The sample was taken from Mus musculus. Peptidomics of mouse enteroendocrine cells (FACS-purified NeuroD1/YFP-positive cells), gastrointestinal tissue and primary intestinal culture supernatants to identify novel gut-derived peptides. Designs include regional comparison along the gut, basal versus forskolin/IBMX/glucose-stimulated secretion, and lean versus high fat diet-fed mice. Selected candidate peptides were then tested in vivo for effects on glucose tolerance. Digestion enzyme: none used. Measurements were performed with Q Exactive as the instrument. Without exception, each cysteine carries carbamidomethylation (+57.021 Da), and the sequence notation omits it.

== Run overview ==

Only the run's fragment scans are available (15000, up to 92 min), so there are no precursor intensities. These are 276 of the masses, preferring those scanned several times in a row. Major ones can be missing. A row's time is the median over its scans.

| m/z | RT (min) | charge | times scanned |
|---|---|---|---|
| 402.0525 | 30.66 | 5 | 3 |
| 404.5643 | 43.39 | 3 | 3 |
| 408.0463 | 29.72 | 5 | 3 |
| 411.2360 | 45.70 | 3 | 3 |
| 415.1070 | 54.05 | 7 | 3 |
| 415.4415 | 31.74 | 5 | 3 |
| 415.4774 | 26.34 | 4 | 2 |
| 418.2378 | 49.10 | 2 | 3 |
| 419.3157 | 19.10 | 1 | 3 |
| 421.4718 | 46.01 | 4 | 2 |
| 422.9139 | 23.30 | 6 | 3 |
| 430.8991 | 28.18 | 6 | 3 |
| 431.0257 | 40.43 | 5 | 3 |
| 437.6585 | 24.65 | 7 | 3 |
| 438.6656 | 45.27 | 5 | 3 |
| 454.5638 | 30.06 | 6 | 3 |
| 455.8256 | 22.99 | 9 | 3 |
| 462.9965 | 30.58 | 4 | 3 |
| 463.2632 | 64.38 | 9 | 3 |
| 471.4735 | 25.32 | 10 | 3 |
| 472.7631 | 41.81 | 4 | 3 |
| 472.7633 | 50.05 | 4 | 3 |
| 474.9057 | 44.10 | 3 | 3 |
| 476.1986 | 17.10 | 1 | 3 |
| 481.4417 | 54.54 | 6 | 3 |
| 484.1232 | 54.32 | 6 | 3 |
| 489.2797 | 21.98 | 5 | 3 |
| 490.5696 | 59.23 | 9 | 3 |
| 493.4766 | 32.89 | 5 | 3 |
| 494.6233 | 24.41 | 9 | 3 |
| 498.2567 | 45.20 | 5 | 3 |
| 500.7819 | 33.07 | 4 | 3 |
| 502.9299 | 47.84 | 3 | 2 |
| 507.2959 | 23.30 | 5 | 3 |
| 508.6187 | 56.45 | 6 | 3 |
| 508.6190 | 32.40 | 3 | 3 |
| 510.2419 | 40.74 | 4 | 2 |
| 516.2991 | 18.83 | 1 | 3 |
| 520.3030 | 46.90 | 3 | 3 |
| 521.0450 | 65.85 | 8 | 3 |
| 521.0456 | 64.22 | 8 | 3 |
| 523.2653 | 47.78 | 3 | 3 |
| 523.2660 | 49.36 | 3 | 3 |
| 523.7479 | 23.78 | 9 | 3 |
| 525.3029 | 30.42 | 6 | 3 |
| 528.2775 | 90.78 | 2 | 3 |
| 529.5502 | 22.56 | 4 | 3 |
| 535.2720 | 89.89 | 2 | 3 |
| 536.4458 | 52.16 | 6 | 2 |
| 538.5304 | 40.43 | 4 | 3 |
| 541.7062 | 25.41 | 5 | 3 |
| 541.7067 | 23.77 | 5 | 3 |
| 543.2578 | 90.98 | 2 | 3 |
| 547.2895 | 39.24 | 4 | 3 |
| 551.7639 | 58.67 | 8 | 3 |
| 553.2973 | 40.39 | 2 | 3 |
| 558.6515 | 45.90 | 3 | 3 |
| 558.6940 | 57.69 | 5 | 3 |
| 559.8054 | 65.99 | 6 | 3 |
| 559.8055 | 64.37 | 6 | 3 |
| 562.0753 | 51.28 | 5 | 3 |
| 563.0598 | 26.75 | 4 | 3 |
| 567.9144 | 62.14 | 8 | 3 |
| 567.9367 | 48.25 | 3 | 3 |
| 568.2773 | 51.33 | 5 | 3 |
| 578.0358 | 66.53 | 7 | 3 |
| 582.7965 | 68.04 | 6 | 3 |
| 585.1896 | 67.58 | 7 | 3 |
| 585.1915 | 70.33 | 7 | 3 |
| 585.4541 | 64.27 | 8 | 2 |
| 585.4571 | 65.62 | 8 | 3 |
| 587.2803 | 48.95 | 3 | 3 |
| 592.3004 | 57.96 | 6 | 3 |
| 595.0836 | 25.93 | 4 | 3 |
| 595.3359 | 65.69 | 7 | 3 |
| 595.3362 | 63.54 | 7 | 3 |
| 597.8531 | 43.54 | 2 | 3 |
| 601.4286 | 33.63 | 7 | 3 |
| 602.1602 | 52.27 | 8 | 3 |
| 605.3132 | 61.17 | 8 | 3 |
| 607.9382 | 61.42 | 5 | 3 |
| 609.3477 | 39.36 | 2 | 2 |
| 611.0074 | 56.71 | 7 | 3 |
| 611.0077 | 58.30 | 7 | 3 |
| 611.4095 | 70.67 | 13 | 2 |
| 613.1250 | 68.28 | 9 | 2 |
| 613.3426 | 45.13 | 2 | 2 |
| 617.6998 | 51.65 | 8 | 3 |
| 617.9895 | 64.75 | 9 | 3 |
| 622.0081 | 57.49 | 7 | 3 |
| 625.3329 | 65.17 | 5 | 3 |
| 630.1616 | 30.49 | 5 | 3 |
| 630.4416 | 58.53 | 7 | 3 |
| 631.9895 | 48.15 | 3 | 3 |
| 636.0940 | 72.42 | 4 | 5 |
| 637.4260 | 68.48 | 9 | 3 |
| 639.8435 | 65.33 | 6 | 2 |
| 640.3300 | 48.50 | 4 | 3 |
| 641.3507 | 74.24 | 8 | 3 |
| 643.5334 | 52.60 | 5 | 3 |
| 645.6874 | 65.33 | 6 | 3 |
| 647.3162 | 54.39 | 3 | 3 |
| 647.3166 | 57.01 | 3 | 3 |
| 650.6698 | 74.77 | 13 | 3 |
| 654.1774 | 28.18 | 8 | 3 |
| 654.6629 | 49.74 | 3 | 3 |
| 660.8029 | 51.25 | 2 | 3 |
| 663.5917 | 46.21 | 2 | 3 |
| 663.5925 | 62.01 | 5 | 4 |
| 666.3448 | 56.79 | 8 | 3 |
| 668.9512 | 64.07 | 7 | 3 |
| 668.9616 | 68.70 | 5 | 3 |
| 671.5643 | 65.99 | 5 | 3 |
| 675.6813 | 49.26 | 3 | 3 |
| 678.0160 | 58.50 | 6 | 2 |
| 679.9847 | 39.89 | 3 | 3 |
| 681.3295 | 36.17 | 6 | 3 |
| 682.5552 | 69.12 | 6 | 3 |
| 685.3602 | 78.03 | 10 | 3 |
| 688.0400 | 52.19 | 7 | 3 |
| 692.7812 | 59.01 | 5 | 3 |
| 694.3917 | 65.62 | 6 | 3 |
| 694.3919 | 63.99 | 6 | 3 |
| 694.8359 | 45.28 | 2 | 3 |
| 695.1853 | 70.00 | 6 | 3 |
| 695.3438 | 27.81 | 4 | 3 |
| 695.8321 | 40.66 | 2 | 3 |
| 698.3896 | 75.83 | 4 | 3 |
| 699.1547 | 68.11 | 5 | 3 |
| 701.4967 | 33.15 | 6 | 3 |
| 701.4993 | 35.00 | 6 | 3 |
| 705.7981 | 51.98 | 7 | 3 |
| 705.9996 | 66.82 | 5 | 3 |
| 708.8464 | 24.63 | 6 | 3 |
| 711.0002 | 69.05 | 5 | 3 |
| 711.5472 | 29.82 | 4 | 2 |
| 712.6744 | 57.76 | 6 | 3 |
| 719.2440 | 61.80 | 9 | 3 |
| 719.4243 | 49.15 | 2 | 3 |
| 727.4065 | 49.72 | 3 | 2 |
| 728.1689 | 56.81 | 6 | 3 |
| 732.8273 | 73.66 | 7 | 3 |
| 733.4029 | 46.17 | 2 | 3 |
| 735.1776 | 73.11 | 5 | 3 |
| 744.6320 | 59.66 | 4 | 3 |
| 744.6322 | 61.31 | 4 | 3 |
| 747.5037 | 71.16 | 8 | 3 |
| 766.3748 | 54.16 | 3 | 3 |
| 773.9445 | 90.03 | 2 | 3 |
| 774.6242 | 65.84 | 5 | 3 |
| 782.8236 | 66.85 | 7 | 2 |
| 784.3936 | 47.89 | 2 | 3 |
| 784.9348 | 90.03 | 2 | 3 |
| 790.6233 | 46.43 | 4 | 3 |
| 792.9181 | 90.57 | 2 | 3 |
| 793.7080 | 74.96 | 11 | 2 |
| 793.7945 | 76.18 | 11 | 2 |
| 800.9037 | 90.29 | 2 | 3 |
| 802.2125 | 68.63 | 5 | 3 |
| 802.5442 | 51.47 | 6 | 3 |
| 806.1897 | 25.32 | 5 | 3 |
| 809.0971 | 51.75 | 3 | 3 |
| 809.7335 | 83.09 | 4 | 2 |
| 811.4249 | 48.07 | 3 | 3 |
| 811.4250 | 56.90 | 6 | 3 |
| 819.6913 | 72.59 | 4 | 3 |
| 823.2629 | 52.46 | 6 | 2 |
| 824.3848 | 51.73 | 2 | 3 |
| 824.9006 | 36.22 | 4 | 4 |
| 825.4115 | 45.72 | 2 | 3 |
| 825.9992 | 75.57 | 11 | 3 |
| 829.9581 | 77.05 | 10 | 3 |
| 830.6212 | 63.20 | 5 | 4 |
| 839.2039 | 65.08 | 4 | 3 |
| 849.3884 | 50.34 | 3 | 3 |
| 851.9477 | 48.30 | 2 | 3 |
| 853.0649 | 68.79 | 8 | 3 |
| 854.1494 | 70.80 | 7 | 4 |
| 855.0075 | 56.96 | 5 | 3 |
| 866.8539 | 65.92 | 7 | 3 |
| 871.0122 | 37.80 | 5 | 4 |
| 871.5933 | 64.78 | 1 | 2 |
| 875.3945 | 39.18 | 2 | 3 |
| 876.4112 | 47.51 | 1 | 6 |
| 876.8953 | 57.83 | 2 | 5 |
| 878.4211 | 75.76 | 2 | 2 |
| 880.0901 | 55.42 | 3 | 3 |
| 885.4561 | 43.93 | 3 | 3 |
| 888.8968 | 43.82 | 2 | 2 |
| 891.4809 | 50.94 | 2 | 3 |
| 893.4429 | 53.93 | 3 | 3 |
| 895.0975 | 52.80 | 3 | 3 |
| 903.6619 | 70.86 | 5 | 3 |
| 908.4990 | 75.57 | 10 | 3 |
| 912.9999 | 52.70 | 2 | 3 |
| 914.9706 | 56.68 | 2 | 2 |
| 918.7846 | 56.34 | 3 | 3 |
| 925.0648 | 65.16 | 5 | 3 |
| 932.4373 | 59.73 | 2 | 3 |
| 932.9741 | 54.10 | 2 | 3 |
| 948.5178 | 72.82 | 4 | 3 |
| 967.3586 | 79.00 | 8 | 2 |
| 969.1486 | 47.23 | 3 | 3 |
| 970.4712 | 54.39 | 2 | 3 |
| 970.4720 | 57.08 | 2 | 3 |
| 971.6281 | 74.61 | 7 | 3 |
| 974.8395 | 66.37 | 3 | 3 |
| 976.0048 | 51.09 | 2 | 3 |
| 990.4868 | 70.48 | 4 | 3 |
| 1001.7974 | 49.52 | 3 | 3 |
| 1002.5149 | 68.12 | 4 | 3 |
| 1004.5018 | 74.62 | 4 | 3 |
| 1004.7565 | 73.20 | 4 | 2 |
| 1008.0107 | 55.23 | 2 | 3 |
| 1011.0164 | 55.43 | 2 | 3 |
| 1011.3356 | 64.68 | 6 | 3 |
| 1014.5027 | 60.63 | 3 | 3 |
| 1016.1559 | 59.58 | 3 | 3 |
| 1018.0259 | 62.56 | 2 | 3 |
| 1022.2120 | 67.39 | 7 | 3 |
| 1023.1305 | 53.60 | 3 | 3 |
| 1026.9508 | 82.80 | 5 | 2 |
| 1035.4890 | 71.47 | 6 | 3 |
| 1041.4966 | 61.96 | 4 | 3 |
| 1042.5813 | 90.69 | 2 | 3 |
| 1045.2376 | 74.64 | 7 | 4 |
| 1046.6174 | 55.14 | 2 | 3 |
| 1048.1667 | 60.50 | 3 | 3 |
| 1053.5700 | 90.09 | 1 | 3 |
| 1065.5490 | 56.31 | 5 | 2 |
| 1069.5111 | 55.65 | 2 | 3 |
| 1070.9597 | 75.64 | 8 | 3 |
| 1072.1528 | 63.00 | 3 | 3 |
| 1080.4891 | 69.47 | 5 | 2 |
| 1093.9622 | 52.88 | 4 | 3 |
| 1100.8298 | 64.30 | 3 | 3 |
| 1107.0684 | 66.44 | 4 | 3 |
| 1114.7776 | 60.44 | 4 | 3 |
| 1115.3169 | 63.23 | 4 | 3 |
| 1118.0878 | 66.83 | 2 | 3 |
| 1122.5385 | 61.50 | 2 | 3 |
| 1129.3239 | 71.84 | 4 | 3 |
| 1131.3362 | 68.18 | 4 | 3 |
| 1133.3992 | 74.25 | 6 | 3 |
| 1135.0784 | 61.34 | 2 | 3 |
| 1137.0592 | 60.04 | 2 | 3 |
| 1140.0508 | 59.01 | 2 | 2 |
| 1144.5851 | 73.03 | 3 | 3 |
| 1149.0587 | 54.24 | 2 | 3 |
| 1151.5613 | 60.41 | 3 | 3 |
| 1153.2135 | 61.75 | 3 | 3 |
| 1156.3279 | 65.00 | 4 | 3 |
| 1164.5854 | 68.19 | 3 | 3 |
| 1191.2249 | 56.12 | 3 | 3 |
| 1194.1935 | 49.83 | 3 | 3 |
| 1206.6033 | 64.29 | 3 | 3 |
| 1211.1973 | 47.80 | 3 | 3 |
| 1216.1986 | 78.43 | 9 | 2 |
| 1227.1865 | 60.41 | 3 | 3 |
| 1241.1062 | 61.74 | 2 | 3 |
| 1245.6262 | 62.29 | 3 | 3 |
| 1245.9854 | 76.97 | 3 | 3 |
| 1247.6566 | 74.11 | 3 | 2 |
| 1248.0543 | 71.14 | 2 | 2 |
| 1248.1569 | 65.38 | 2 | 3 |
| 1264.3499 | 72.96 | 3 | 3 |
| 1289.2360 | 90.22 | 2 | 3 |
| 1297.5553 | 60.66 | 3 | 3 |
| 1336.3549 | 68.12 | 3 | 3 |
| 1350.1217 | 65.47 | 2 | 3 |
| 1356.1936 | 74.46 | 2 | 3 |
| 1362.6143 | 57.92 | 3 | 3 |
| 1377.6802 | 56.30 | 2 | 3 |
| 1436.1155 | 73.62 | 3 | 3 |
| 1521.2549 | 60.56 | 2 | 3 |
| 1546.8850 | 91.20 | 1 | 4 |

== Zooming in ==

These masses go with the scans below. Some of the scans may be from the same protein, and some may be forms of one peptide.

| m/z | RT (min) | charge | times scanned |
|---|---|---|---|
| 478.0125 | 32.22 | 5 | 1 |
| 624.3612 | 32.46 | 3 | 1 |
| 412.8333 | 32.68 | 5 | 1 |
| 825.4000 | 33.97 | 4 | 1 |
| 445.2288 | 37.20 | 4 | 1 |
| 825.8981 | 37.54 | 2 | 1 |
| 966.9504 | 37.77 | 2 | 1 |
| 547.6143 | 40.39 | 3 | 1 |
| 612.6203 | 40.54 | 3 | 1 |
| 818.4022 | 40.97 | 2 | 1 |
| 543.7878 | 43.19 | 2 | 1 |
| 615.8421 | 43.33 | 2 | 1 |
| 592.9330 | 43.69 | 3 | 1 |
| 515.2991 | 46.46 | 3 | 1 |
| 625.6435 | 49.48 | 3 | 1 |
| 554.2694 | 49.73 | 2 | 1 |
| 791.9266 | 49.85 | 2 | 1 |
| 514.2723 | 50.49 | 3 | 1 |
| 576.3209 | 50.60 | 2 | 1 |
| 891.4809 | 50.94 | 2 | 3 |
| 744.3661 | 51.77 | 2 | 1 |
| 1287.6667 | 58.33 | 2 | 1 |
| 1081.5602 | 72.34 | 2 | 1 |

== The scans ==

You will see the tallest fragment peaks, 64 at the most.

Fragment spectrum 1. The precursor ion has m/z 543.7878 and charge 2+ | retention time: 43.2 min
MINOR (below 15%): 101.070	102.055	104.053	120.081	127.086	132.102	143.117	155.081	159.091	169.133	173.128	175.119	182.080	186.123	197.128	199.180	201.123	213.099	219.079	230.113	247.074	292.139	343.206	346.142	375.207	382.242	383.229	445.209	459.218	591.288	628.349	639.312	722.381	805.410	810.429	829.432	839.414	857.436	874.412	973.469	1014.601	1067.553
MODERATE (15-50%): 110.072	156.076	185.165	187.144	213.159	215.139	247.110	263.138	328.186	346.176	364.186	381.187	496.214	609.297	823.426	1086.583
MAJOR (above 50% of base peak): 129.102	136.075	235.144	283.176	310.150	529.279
Peptide: IVDMVPGKPM
Estimated probability: 99%
Source protein: Elongation factor 1-alpha 1 (Eef1a1, P10126)
Annotation: immonium M (104.053) | a2 (185.165) | b2 (213.159) | y2 (247.110) | int PGK (283.176) | b3 (328.186) | int VDM (346.142) | y3 (375.207) | int VPGK (382.242) | int VDMV (445.209) | y5 (529.279) | y6 (628.349) | b8-NH3 (823.426) | y8 (874.412)

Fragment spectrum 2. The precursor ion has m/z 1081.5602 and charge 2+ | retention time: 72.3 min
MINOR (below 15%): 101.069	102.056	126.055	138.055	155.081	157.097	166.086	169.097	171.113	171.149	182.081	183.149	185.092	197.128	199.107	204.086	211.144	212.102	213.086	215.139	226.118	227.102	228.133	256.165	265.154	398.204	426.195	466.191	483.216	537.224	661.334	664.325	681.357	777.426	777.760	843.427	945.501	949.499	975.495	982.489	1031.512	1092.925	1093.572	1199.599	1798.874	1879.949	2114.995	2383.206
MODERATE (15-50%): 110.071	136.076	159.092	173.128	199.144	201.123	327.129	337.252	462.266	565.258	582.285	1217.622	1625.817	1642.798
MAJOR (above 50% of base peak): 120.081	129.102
Peptide: SSGLKGMSLNLEPDNVGVVVF
Estimated probability: 90%
Source protein: ATP synthase F(1) complex subunit alpha, mitochondrial (Atp5f1a, Q03265)
Annotation: immonium E (102.056) | immonium F (120.081) | y1 (166.086) | int VGV (256.165) | y2 (265.154) | int PDN (327.129) | int PDNV (426.195) | int PDNVG (483.216) | int PDNVGV (582.285) | b7 (661.334) | b9-H2O (843.427) | y9 (945.501) | b19++ (949.499) | b10 (975.495) | b12-H2O (1199.599) | b12 (1217.622) | b16 (1642.798) | b18 (1798.874) | b19-H2O (1879.949)

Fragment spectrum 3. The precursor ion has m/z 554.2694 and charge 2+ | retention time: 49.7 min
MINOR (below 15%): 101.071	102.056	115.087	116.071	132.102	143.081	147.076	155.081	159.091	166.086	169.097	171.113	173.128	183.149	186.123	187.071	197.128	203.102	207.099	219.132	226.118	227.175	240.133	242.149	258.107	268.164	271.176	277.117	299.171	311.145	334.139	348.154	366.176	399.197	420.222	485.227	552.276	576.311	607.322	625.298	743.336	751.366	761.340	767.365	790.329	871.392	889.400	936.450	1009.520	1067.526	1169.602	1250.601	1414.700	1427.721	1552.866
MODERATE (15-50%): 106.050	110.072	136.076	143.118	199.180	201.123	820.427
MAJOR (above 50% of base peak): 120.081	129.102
Peptide: AAGVGEFEAGIS
Estimated probability: 99%
Source protein: Elongation factor 1-alpha 1 (Eef1a1, P10126) (or a close relative)
Annotation: immonium E (102.056) | y1 (106.050) | a2 (115.087) | immonium F (120.081) | b2 (143.081) | y2-H2O (201.123) | y2 (219.132) | int AGI (242.149) | int EAG (258.107) | a4 (271.176) | b4 (299.171) | int GEF (334.139) | int FEA (348.154) | b6 (485.227) | b8-H2O (743.336) | b8 (761.340) | b10-H2O (871.392) | b10 (889.400)

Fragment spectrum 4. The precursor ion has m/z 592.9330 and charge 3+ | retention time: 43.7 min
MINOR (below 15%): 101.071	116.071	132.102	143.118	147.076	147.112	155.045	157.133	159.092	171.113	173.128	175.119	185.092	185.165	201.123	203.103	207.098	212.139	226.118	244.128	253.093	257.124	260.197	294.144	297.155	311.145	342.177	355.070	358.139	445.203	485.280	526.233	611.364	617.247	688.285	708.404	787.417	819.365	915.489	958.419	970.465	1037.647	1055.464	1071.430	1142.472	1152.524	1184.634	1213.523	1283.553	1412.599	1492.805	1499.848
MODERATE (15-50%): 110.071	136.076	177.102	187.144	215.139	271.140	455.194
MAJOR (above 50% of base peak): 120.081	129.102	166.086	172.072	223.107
Peptide: GNVAGDSKNDPPMEAAGF
Estimated probability: 99%
Source protein: Elongation factor 1-alpha 1 (Eef1a1, P10126)
Annotation: immonium F (120.081) | int VA-CO (143.118) | b2-NH3 (155.045) | y1 (166.086) | int VA (171.113) | b2 (172.072) | y2 (223.107) | b3 (271.140) | y3 (294.144) | b4 (342.177) | int PME (358.139) | int DSKN (445.203) | int PPME (455.194) | int PPMEA (526.233) | y8 (819.365) | b10 (958.419) | b11 (1055.464) | b12 (1152.524) | b13 (1283.553) | b14 (1412.599)

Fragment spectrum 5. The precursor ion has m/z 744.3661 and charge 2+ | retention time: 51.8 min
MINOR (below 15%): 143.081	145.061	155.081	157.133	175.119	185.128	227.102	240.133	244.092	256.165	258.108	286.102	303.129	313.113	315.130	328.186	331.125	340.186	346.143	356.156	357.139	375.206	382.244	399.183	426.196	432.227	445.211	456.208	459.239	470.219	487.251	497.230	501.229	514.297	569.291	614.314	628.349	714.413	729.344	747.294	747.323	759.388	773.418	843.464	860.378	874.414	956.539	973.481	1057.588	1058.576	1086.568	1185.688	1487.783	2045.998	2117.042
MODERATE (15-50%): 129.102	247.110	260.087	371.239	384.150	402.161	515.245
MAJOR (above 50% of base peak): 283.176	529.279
Against scan 1, the neutral mass is about 401.16 Da heavier. Recurring here: scan 1's y2, y3, y5, y6 and y8. Moved by the same mass: scan 1's b2 to 614.314 (b7 here), b3 to 729.344 (b8 here).
Peptide: SGDAAIVDMVPGKPM
Estimated probability: 99%
Source protein: Elongation factor 1-alpha 1 (Eef1a1, P10126)
Annotation: int AA (143.081) | b2 (145.061) | int PG (155.081) | int AI-CO (157.133) | int AI (185.128) | int GDA (244.092) | y2 (247.110) | int AAI (256.165) | int DAA (258.108) | b3 (260.087) | int PGK (283.176) | a4 (303.129) | b4-H2O (313.113) | int GDAA (315.130) | int IVD (328.186) | b4 (331.125) | int VDM (346.143) | y3 (375.206) | int VPGK (382.244) | b5-H2O (384.150) | b5 (402.161) | y4 (432.227) | int VDMV (445.211) | a6 (487.251) | b6-H2O (497.230) | b6 (515.245) | y5 (529.279) | b7 (614.314) | y6 (628.349) | b8 (729.344) | y7 (759.388) | b9 (860.378) | y8 (874.414) | y9 (973.481) | y10 (1086.568)

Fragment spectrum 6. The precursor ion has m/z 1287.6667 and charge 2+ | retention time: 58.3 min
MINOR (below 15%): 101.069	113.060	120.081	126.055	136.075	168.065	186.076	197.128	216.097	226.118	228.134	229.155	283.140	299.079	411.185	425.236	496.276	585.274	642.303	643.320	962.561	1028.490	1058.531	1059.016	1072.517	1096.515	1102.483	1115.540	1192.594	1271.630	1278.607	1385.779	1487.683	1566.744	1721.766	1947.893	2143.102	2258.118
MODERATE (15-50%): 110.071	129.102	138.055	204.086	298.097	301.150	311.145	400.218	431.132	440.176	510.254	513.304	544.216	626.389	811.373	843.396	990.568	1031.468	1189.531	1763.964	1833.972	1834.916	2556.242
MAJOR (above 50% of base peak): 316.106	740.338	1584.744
Peptide: TAQVIILNHPGQISAGYAPVLDCH
Estimated probability: 99%
Source protein: Elongation factor 1-alpha 1 (Eef1a1, P10126)
Annotation: immonium H (110.071) | immonium Y (136.075) | int PV (197.128) | int SAG (216.097) | int QV (228.134) | b3-H2O (283.140) | y2-H2O (298.097) | b3 (301.150) | y2 (316.106) | b4 (400.218) | int PVLD (425.236) | y3 (431.132) | b5-NH3 (496.276) | b5 (513.304) | y4 (544.216) | b6 (626.389) | y6 (740.338) | y7 (811.373) | b9 (990.568) | y9 (1031.468) | y10 (1102.483) | y11 (1189.531) | y22-H2O++ (1192.594) | b13 (1385.779) | y14 (1487.683) | y15-H2O (1566.744) | y15 (1584.744) | b17 (1763.964)

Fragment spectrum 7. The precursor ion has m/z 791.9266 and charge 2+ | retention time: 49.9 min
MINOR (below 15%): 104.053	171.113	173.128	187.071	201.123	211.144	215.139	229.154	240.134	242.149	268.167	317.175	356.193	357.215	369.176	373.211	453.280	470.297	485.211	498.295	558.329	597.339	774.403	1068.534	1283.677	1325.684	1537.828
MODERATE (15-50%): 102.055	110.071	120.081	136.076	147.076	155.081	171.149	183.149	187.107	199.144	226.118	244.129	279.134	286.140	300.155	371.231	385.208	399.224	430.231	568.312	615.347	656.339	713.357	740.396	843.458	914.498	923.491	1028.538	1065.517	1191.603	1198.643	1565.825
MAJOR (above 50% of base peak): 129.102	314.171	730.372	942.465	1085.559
Peptide: VVDALGNAIDGKGPIGS
Estimated probability: 99%
Source protein: ATP synthase F(1) complex subunit alpha, mitochondrial (Atp5f1a, Q03265)
Annotation: a2 (171.149) | b2 (199.144) | int ALG (242.149) | int GPI (268.167) | int VDA (286.140) | int DAL (300.155) | b3 (314.171) | int ALGN (356.193) | a4 (357.215) | y4 (373.211) | b4 (385.208) | int VDAL (399.224) | y5 (430.231) | a5 (470.297) | b5 (498.295) | y6 (558.329) | b12-H2O++ (568.312) | y7-H2O (597.339) | y7 (615.347) | y8 (730.372) | b8 (740.396) | y9 (843.458) | y10 (914.498) | y11 (1028.538) | y12-NH3 (1068.534) | y12 (1085.559) | y13 (1198.643)

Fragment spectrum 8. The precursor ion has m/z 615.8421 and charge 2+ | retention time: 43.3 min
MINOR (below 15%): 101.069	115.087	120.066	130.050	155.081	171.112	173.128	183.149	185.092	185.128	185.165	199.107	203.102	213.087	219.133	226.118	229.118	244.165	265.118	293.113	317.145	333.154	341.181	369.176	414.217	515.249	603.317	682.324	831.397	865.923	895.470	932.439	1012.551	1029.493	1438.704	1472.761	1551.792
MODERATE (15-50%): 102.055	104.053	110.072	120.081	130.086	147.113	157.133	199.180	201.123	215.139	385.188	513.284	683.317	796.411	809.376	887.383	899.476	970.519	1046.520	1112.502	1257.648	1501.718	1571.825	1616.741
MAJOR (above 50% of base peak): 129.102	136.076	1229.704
Peptide: ETGVLKPGMVVT
Estimated probability: 90%
Source protein: Elongation factor 1-alpha 1 (Eef1a1, P10126)
Annotation: a1 (102.055) | immonium M (104.053) | y1 (120.066) | y2-H2O (201.123) | a2 (203.102) | b2-H2O (213.087) | y2 (219.133) | b4-H2O (369.176) | y6 (603.317) | b9-H2O (895.470) | b10 (1012.551)

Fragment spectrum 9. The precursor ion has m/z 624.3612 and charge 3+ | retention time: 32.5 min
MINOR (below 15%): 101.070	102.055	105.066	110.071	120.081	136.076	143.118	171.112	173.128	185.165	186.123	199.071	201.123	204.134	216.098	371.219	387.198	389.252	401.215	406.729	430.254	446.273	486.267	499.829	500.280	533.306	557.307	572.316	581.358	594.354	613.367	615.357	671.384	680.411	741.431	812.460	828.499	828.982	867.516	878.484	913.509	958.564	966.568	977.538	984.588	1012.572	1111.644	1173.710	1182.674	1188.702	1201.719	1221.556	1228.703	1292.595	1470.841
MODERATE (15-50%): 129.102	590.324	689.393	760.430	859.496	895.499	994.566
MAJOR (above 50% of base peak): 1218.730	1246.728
Peptide: SQGKVLQATVVAVGSGGKGK
Estimated probability: 99%
Source protein: 10 kDa heat shock protein, mitochondrial (Hspe1, Q64433)
Annotation: immonium Q (101.070) | y1-H2O (129.102) | int VA-CO (143.118) | int VA (171.112) | int TV-CO (173.128) | y2-H2O (186.123) | b2-NH3 (199.071) | int TV (201.123) | y2 (204.134) | b2 (216.098) | b7++ (371.219) | y4 (389.252) | b4 (401.215) | b8++ (406.729) | y10++ (430.254) | y5 (446.273) | b5 (500.280) | y6 (533.306) | y13-NH3++ (557.307) | y7-H2O (572.316) | y7 (590.324) | b6 (613.367) | y8-H2O (671.384) | y8 (689.393) | b7 (741.431) | y9 (760.430) | b8 (812.460) | y18++ (828.499) | y10 (859.496) | b9-H2O (895.499) | b9 (913.509) | y11 (958.564) | a10 (984.588) | b10-H2O (994.566) | b10 (1012.572) | b11 (1111.644) | b12 (1182.674) | y16 (1470.841)

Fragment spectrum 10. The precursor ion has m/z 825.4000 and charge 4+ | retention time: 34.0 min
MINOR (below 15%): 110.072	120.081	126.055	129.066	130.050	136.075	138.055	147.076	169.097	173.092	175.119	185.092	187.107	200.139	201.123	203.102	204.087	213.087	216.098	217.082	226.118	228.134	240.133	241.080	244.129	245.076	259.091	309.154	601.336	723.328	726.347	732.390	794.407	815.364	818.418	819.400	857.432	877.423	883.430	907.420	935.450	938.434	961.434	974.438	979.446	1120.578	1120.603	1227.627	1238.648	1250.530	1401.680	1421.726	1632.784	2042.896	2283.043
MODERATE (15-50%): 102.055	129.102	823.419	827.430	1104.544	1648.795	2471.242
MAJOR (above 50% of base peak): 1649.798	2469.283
Peptide: unassigned

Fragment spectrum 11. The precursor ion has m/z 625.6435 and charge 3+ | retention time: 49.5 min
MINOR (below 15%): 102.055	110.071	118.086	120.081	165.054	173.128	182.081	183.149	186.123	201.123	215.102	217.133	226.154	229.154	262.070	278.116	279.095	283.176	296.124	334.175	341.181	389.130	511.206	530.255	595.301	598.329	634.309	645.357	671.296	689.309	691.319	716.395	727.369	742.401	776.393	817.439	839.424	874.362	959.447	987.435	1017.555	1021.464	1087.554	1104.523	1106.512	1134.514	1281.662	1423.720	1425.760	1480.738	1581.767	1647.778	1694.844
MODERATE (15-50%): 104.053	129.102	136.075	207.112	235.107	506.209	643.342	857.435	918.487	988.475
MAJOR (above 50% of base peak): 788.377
Peptide: KSGDAAIVDMVPGKPMCV
Estimated probability: 99%
Source protein: Elongation factor 1-alpha 1 (Eef1a1, P10126)
Annotation: immonium M (104.053) | y1 (118.086) | int GK (186.123) | int VD (215.102) | int KP (226.154) | y2 (278.116) | int PGK (283.176) | int PMC (389.130) | y4 (506.209) | b6 (530.255) | y5 (634.309) | b7 (643.342) | int PGKPMC (671.296) | y6 (691.319) | b8 (742.401) | y7 (788.377) | b9-H2O (839.424) | b9 (857.435) | b10 (988.475) | b11 (1087.554)

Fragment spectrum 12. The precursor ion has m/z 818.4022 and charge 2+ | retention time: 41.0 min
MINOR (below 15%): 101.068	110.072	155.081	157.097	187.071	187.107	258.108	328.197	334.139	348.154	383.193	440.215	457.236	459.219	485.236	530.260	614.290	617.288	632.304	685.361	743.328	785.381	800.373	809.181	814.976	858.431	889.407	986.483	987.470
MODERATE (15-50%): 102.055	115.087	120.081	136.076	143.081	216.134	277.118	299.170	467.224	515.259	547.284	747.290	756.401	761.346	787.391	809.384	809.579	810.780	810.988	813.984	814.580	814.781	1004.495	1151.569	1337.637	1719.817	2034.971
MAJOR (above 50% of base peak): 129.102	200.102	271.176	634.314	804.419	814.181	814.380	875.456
Relative to scan 3, the neutral mass is about 528.27 Da heavier. The peaks in common include scan 3's b2, b4, b6, b8 and b10. Shifted by that mass: that scan's y1 to 634.314 (y6 here).
Peptide: AAGVGEFEAGISKNGQT
Estimated probability: 99%
Source protein: Elongation factor 1-alpha 1 (Eef1a1, P10126) (or a close relative)
Annotation: y1-H2O (102.055) | a2 (115.087) | immonium F (120.081) | int GV-CO (129.102) | b2 (143.081) | int GV (157.097) | int GE (187.071) | b3 (200.102) | int SK (216.134) | int EAG (258.108) | a4 (271.176) | int EF (277.118) | b4 (299.170) | int GEF (334.139) | int FEA (348.154) | b6-H2O (467.224) | b6 (485.236) | y5-NH3 (530.260) | y5 (547.284) | b7-H2O (614.290) | y6-NH3 (617.288) | b7 (632.304) | y6 (634.314) | b8-H2O (743.328) | b8 (761.346) | y8-NH3 (787.391) | y8 (804.419) | b9-H2O (814.380) | y9-NH3 (858.431) | y9 (875.456) | b10 (889.407) | y10-H2O (986.483) | y10-NH3 (987.470) | y10 (1004.495) | y11 (1151.569) | y13 (1337.637)

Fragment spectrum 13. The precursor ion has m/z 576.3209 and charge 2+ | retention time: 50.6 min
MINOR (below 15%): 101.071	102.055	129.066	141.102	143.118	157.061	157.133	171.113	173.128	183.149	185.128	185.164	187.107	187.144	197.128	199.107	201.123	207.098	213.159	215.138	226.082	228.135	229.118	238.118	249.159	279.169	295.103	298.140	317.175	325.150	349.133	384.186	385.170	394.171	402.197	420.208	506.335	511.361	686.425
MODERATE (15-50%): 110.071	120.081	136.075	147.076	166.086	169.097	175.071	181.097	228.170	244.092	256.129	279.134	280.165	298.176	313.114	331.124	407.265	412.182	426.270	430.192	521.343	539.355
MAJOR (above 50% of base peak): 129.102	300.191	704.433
Peptide: SSSSVPTVKLF
Estimated probability: 99%
Source protein: Methylmalonate-semialdehyde/malonate-semialdehyde dehydrogenase [acylating], mitochondrial (Aldh6a1, Q9EQ20)
Annotation: immonium F (120.081) | a2 (147.076) | b2-H2O (157.061) | y1 (166.086) | b2 (175.071) | b3-H2O (244.092) | y2 (279.169) | int VPT-H2O (280.165) | int VPT (298.176) | b4-H2O (331.124) | b4 (349.133) | y3 (407.265) | int PTVK (426.270) | b5-H2O (430.192) | y4 (506.335) | int PTVKL (539.355) | y6-H2O (686.425) | y6 (704.433)

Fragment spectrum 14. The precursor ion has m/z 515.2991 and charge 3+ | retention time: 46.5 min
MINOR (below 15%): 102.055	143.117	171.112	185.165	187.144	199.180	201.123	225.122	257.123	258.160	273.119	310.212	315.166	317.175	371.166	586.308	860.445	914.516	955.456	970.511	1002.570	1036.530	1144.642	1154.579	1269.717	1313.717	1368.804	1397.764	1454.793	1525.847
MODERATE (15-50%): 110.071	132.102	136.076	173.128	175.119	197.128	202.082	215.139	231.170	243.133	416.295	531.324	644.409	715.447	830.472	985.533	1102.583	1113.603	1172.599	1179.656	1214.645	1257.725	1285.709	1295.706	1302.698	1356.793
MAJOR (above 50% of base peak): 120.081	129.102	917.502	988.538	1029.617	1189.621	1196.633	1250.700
Peptide: KITTVFSHAQTVVL
Estimated probability: 99%
Source protein: Small ribosomal subunit protein eS27 (Rps27, Q6ZWU9) (or a close relative)
Annotation: immonium H (110.071) | immonium F (120.081) | y1 (132.102) | y2 (231.170) | b8 (914.516) | b9 (985.533) | b10 (1113.603) | b11-H2O (1196.633) | b11 (1214.645) | b12-H2O (1295.706) | y12 (1302.698) | b12 (1313.717) | y13-H2O (1397.764)

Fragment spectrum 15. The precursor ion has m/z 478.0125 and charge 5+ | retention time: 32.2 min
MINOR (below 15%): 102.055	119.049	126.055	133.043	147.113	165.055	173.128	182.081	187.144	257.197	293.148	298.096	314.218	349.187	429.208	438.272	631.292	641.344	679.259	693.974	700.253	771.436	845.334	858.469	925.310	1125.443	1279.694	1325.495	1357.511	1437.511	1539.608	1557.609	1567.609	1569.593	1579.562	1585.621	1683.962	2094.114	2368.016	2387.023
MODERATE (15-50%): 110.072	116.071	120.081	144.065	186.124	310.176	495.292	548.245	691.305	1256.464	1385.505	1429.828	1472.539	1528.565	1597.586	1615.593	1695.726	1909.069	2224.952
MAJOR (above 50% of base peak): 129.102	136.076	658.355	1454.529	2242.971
Peptide: (+42.01)-TERFDCHHCNESLYGKKY
Estimated probability: 99%
Source protein: Four and a half LIM domains protein 2 (Fhl2, O70433)
Annotation: immonium E (102.055) | immonium H (110.072) | a1 (116.071) | immonium F (120.081) | immonium C(cam) (133.043) | immonium Y (136.076) | b1 (144.065) | y1 (182.081) | int GK (186.124) | int KK (257.197) | y2-NH3 (293.148) | int CH (298.096) | y2 (310.176) | int GKK (314.218) | int YGK (349.187) | b3 (429.208) | y3 (438.272) | y4 (495.292) | int ERFD (548.245) | y10++ (631.292) | y5 (658.355) | b5 (691.305) | y6 (771.436) | y7 (858.469) | b8 (1125.443) | b11 (1528.565) | b12-H2O (1597.586) | b12 (1615.593) | y13 (1695.726) | y17-H2O (2224.952) | y17 (2242.971)

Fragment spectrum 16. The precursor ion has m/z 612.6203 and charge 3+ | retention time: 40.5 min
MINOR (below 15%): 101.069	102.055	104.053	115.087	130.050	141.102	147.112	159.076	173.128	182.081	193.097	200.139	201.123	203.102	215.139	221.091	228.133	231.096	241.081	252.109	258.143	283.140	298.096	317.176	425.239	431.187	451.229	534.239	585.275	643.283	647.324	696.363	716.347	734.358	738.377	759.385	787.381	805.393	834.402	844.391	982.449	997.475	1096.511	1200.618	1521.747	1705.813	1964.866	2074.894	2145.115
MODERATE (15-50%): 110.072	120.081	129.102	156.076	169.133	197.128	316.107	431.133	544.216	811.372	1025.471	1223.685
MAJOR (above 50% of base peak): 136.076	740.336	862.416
Against scan 6, this peptide measures about 738.48 Da lighter. Recurring here: scan 6's y2, y3, y4, y6 and y7. Moved by the same mass: that scan's b17 to 1025.471 (b10 here).
Peptide: NHPGQISAGYAPVLDCH
Estimated probability: 99%
Source protein: Elongation factor 1-alpha 1 (Eef1a1, P10126)
Annotation: immonium H (110.072) | immonium Y (136.076) | y1 (156.076) | int SA (159.076) | int PV-CO (169.133) | int IS-CO (173.128) | int GY-CO (193.097) | int PV (197.128) | int IS (201.123) | int GY (221.091) | b2 (252.109) | int PGQ (283.140) | y2-H2O (298.096) | y2 (316.107) | int PVLD (425.239) | y3 (431.133) | b5 (534.239) | y4 (544.216) | y5 (643.283) | b6 (647.324) | b7-H2O (716.347) | b7 (734.358) | y6 (740.336) | b8-H2O (787.381) | b8 (805.393) | y7 (811.372) | b9 (862.416) | a10 (997.475) | b10 (1025.471) | b11 (1096.511)

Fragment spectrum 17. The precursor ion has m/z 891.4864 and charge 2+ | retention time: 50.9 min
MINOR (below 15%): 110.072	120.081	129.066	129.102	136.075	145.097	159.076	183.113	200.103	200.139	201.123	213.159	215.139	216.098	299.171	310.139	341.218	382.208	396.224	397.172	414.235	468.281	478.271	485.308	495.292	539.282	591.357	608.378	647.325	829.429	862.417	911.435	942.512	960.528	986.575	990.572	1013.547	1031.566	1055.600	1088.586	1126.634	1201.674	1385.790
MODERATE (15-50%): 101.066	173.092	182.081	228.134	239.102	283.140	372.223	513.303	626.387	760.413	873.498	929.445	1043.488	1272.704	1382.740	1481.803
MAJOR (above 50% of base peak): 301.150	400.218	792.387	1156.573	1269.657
Compared with scan 6, the neutral mass is about 792.36 Da lighter. Shared peaks include scan 6's b3, b4, b5, b6, b9 and b13. Shifted by that mass: that scan's y9 to 239.102 (y2 here), y11 to 397.172 (y4 here), y15 to 792.387 (y8 here).
Peptide: TAQVIILNHPGQISAGY
Estimated probability: 99%
Source protein: Elongation factor 1-alpha 1 (Eef1a1, P10126)
Annotation: immonium H (110.072) | int AG (129.066) | immonium Y (136.075) | a2 (145.097) | int SA (159.076) | b2 (173.092) | y1 (182.081) | int IS-H2O (183.113) | int AQ (200.103) | int QV-CO (200.139) | int IS (201.123) | int VI (213.159) | int SAG (216.098) | int QV (228.134) | y2 (239.102) | b3-H2O (283.140) | int AQV (299.171) | b3 (301.150) | y3 (310.139) | int QVI (341.218) | a4 (372.223) | b4-H2O (382.208) | int PGQI (396.224) | y4 (397.172) | b4 (400.218) | a5 (485.308) | b5-H2O (495.292) | b5 (513.303) | b6-H2O (608.378) | b6 (626.387) | y8 (792.387) | y9-H2O (911.435) | y9 (929.445) | b9 (990.572) | y10 (1043.488) | b11-H2O (1126.634) | y11 (1156.573) | y12 (1269.657) | b12 (1272.704) | y13 (1382.740) | b13 (1385.790) | y14 (1481.803)

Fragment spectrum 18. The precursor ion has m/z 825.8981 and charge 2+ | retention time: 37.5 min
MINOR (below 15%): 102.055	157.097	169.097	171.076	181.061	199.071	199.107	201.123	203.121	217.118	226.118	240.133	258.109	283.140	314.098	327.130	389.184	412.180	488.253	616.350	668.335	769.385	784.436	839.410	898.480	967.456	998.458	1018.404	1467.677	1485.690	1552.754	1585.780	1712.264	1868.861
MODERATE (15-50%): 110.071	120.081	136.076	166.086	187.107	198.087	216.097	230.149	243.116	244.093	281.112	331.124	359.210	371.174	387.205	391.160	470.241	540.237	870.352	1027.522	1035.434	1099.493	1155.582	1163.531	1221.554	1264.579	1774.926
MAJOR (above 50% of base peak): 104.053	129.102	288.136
Peptide: VGMVTKPANEQSQDF
Estimated probability: 99%
Source protein: CCR4-NOT transcription complex subunit 2 (Cnot2, Q8C5L3)
Annotation: immonium E (102.055) | immonium M (104.053) | immonium F (120.081) | a2 (129.102) | b2 (157.097) | y1 (166.086) | int PA (169.097) | int QS-H2O (198.087) | int VT (201.123) | int QS (216.097) | int TK (230.149) | int NE (244.093) | int EQ (258.109) | y2 (281.112) | int PAN (283.140) | b3 (288.136) | int SQD (331.124) | a4 (359.210) | b4 (387.205) | int GMVT (389.184) | y3-H2O (391.160) | int PANE (412.180) | b5-H2O (470.241) | b5 (488.253) | int PANEQ (540.237) | b6 (616.350) | b8 (784.436) | b9 (898.480) | y9-NH3 (1018.404) | b10 (1027.522) | y9 (1035.434) | b11 (1155.582) | y10 (1163.531) | y11 (1264.579) | b14-H2O (1467.677) | b14 (1485.690)

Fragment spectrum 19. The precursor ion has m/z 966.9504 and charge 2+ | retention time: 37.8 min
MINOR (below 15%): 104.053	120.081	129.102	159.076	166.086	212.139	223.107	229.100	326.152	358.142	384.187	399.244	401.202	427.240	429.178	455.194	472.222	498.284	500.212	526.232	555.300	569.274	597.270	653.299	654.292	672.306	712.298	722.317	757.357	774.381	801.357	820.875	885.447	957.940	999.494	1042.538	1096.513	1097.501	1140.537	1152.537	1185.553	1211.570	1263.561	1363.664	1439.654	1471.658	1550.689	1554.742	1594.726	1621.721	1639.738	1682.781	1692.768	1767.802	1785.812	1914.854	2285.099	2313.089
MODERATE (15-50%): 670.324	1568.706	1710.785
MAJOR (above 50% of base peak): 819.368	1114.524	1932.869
Relative to scan 4, the neutral mass is about 156.11 Da heavier. Recurring here: scan 4's y1, y2 and y8. Shifted by that mass: that scan's b3 to 427.240 (b4 here), b10 to 1114.524 (b11 here), b11 to 1211.570 (b12 here), b13 to 1439.654 (b14 here), b14 to 1568.706 (b15 here).
Peptide: RGNVAGDSKNDPPMEAAGF
Estimated probability: 99%
Source protein: Elongation factor 1-alpha 1 (Eef1a1, P10126)
Annotation: immonium M (104.053) | immonium F (120.081) | y1 (166.086) | y2 (223.107) | int PM (229.100) | int PPM (326.152) | int PME (358.142) | a4 (399.244) | b4 (427.240) | int PMEA (429.178) | int PPME (455.194) | int PMEAA (500.212) | int PPMEA (526.232) | b6 (555.300) | int PPMEAA (597.270) | b7-NH3 (653.299) | b7 (670.324) | y7 (722.317) | b8 (757.357) | y8-H2O (801.357) | y8 (819.368) | b9 (885.447) | precursor-H2O++ (957.940) | b10 (999.494) | b11-H2O (1096.513) | b11-NH3 (1097.501) | b11 (1114.524) | b12 (1211.570) | y12 (1263.561) | b14 (1439.654) | b15-H2O (1550.689) | b15 (1568.706) | b16-H2O (1621.721) | b16 (1639.738) | a17 (1682.781) | b17-H2O (1692.768) | b17 (1710.785) | b18 (1767.802)

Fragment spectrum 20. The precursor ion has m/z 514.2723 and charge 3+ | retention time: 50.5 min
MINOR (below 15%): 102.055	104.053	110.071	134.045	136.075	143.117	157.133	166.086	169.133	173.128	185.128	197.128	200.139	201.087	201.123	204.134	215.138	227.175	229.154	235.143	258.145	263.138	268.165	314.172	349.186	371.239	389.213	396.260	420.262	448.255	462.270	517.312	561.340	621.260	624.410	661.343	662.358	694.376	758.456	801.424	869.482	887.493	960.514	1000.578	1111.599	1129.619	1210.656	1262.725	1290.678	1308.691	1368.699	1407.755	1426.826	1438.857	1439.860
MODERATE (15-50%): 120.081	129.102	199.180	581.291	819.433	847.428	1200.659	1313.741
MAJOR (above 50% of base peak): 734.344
Peptide: LFRDSDILGKYVD
Estimated probability: 90%
Source protein: 10 kDa heat shock protein, mitochondrial (Hspe1, Q64433)
Annotation: immonium F (120.081) | y1 (134.045) | immonium Y (136.075) | int GKY (349.186) | int GKYV (448.255) | int LGKY (462.270) | y5 (581.291) | y6 (694.376) | b6 (734.344) | a7 (819.433) | b7 (847.428) | b8 (960.514) | b11-H2O (1290.678) | b11 (1308.691) | b12 (1407.755)

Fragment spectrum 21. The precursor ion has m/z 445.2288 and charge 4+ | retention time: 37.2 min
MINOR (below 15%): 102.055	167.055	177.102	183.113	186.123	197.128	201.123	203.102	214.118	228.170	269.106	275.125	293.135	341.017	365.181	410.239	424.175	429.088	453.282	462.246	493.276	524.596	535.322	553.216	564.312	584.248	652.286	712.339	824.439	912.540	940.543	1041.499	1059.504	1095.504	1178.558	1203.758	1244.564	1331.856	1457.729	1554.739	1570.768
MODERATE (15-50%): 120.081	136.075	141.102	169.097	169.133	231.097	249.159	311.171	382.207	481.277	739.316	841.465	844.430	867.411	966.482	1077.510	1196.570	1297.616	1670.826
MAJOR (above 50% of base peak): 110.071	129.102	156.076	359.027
Peptide: APVNVTTEVKSVEMHH
Estimated probability: 99%
Source protein: Elongation factor 1-alpha 1 (Eef1a1, P10126)
Annotation: immonium E (102.055) | immonium H (110.071) | a2 (141.102) | y1 (156.076) | b2 (169.097) | y2-H2O (275.125) | y2 (293.135) | int PVN (311.171) | b4-NH3 (365.181) | b4 (382.207) | int PVNV (410.239) | y3 (424.175) | a5 (453.282) | b5 (481.277) | y4 (553.216) | b6-H2O (564.312) | y5 (652.286) | y6 (739.316) | y7 (867.411) | y8 (966.482) | y9-H2O (1077.510) | y10-H2O (1178.558) | y10 (1196.570) | y11 (1297.616)

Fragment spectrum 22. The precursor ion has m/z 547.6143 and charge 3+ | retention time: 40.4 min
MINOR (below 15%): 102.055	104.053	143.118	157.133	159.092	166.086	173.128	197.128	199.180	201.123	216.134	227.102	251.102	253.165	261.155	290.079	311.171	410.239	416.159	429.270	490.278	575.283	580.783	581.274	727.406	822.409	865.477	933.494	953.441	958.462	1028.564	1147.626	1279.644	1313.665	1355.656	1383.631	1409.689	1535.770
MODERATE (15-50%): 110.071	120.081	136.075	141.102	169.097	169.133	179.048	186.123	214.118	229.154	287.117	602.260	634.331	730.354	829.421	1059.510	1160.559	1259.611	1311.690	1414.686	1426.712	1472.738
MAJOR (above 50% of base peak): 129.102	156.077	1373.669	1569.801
Against scan 21, this peptide measures about 137.07 Da lighter. Recurring here: that scan's b2 and y1. Moved by the same mass: that scan's y3 to 287.117 (y2 here), y4 to 416.159 (y3 here), y6 to 602.260 (y5 here), y7 to 730.354 (y6 here), y8 to 829.421 (y7 here).
Peptide: APVNVTTEVKSVEMH
Estimated probability: 99%
Source protein: Elongation factor 1-alpha 1 (Eef1a1, P10126)
Annotation: immonium E (102.055) | immonium M (104.053) | immonium H (110.071) | a2 (141.102) | y1 (156.077) | b2 (169.097) | int PV-CO (169.133) | int VT-CO (173.128) | int VN-CO (186.123) | int PV (197.128) | int VT (201.123) | int VN (214.118) | int KS (216.134) | y2 (287.117) | int PVN (311.171) | int PVNV (410.239) | y3 (416.159) | y10++ (580.783) | y5 (602.260) | y6 (730.354) | y7 (829.421) | y8 (958.462) | y9 (1059.510) | y10 (1160.559) | y12-H2O (1355.656) | y12 (1373.669) | y13 (1472.738) | y14 (1569.801)

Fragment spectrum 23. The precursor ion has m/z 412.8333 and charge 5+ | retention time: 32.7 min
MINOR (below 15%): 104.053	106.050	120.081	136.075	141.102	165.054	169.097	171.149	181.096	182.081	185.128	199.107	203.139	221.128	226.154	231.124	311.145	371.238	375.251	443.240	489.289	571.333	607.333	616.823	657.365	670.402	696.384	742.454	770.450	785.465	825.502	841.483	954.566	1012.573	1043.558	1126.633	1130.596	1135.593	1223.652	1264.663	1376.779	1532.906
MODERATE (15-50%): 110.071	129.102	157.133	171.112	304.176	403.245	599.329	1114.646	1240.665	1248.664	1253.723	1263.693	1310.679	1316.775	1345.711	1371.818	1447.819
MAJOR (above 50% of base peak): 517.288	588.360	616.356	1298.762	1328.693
Peptide: RFVNVVPTFGKKKGPNANS
Estimated probability: 90%
Source protein: Ubiquitin-like FUBI-ribosomal protein eS30 fusion protein (Fau, P62862)
Annotation: y1 (106.050) | immonium F (120.081) | b2 (304.176) | a3 (375.251) | b3 (403.245) | b4 (517.288) | a5 (588.360) | b5-NH3 (599.329) | b5 (616.356) | b13-H2O++ (742.454) | b9-NH3 (1043.558) | y11-NH3 (1130.596) | y12 (1248.664) | y13-NH3 (1328.693) | y13 (1345.711)

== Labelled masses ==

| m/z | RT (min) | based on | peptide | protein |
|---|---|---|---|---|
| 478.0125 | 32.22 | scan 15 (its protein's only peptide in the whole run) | (+42.01)-TERFDCHHCNESLYGKKY | Fhl2 (rests on one peptide) |
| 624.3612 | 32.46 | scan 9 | SQGKVLQATVVAVGSGGKGK | Hspe1 |
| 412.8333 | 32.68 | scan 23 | RFVNVVPTFGKKKGPNANS | Fau |
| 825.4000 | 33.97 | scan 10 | no label | - |
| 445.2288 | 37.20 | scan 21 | APVNVTTEVKSVEMHH | Eef1a1 |
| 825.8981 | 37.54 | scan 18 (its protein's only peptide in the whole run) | VGMVTKPANEQSQDF | Cnot2 (rests on one peptide) |
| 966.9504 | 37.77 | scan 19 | RGNVAGDSKNDPPMEAAGF | Eef1a1 |
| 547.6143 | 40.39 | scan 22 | APVNVTTEVKSVEMH | Eef1a1 |
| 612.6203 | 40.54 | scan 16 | NHPGQISAGYAPVLDCH | Eef1a1 |
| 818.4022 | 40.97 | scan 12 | AAGVGEFEAGISKNGQT | Eef1a1 (or a close relative) |
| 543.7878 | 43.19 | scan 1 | IVDMVPGKPM | Eef1a1 |
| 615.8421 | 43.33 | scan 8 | ETGVLKPGMVVT | Eef1a1 |
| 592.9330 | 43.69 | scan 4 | GNVAGDSKNDPPMEAAGF | Eef1a1 |
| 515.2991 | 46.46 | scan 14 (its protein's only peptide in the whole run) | KITTVFSHAQTVVL | Rps27 (or a close relative) (rests on one peptide) |
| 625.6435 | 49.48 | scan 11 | KSGDAAIVDMVPGKPMCV | Eef1a1 |
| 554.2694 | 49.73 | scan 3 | AAGVGEFEAGIS | Eef1a1 (or a close relative) |
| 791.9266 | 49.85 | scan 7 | VVDALGNAIDGKGPIGS | Atp5f1a |
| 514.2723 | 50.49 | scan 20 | LFRDSDILGKYVD | Hspe1 |
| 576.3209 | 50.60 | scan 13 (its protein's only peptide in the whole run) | SSSSVPTVKLF | Aldh6a1 (rests on one peptide) |
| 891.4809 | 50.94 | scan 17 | TAQVIILNHPGQISAGY | Eef1a1 |
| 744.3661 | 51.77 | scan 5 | SGDAAIVDMVPGKPM | Eef1a1 |
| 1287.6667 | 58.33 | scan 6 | TAQVIILNHPGQISAGYAPVLDCH | Eef1a1 |
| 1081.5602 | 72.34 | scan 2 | SSGLKGMSLNLEPDNVGVVVF | Atp5f1a |

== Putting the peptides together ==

- Scans 1, 3, 4, 5, 6, 8, 11, 12, 16, 17, 19, 21 and 22: 13 peptides of Elongation factor 1-alpha 1 (Eef1a1, P10126). These scans cover residues 117-133, 268-279, 281-296, 322-364 and 395-412 of its 462 residues. 2 of the peptides could also come from a close relative.
- Scans 2 and 7: 2 peptides of ATP synthase F(1) complex subunit alpha, mitochondrial (Atp5f1a, Q03265). These scans cover residues 99-119 and 150-166 of its 553 residues.
- Scans 9 and 20: 2 peptides of 10 kDa heat shock protein, mitochondrial (Hspe1, Q64433). These scans cover residues 37-56 and 90-102 of its 102 residues.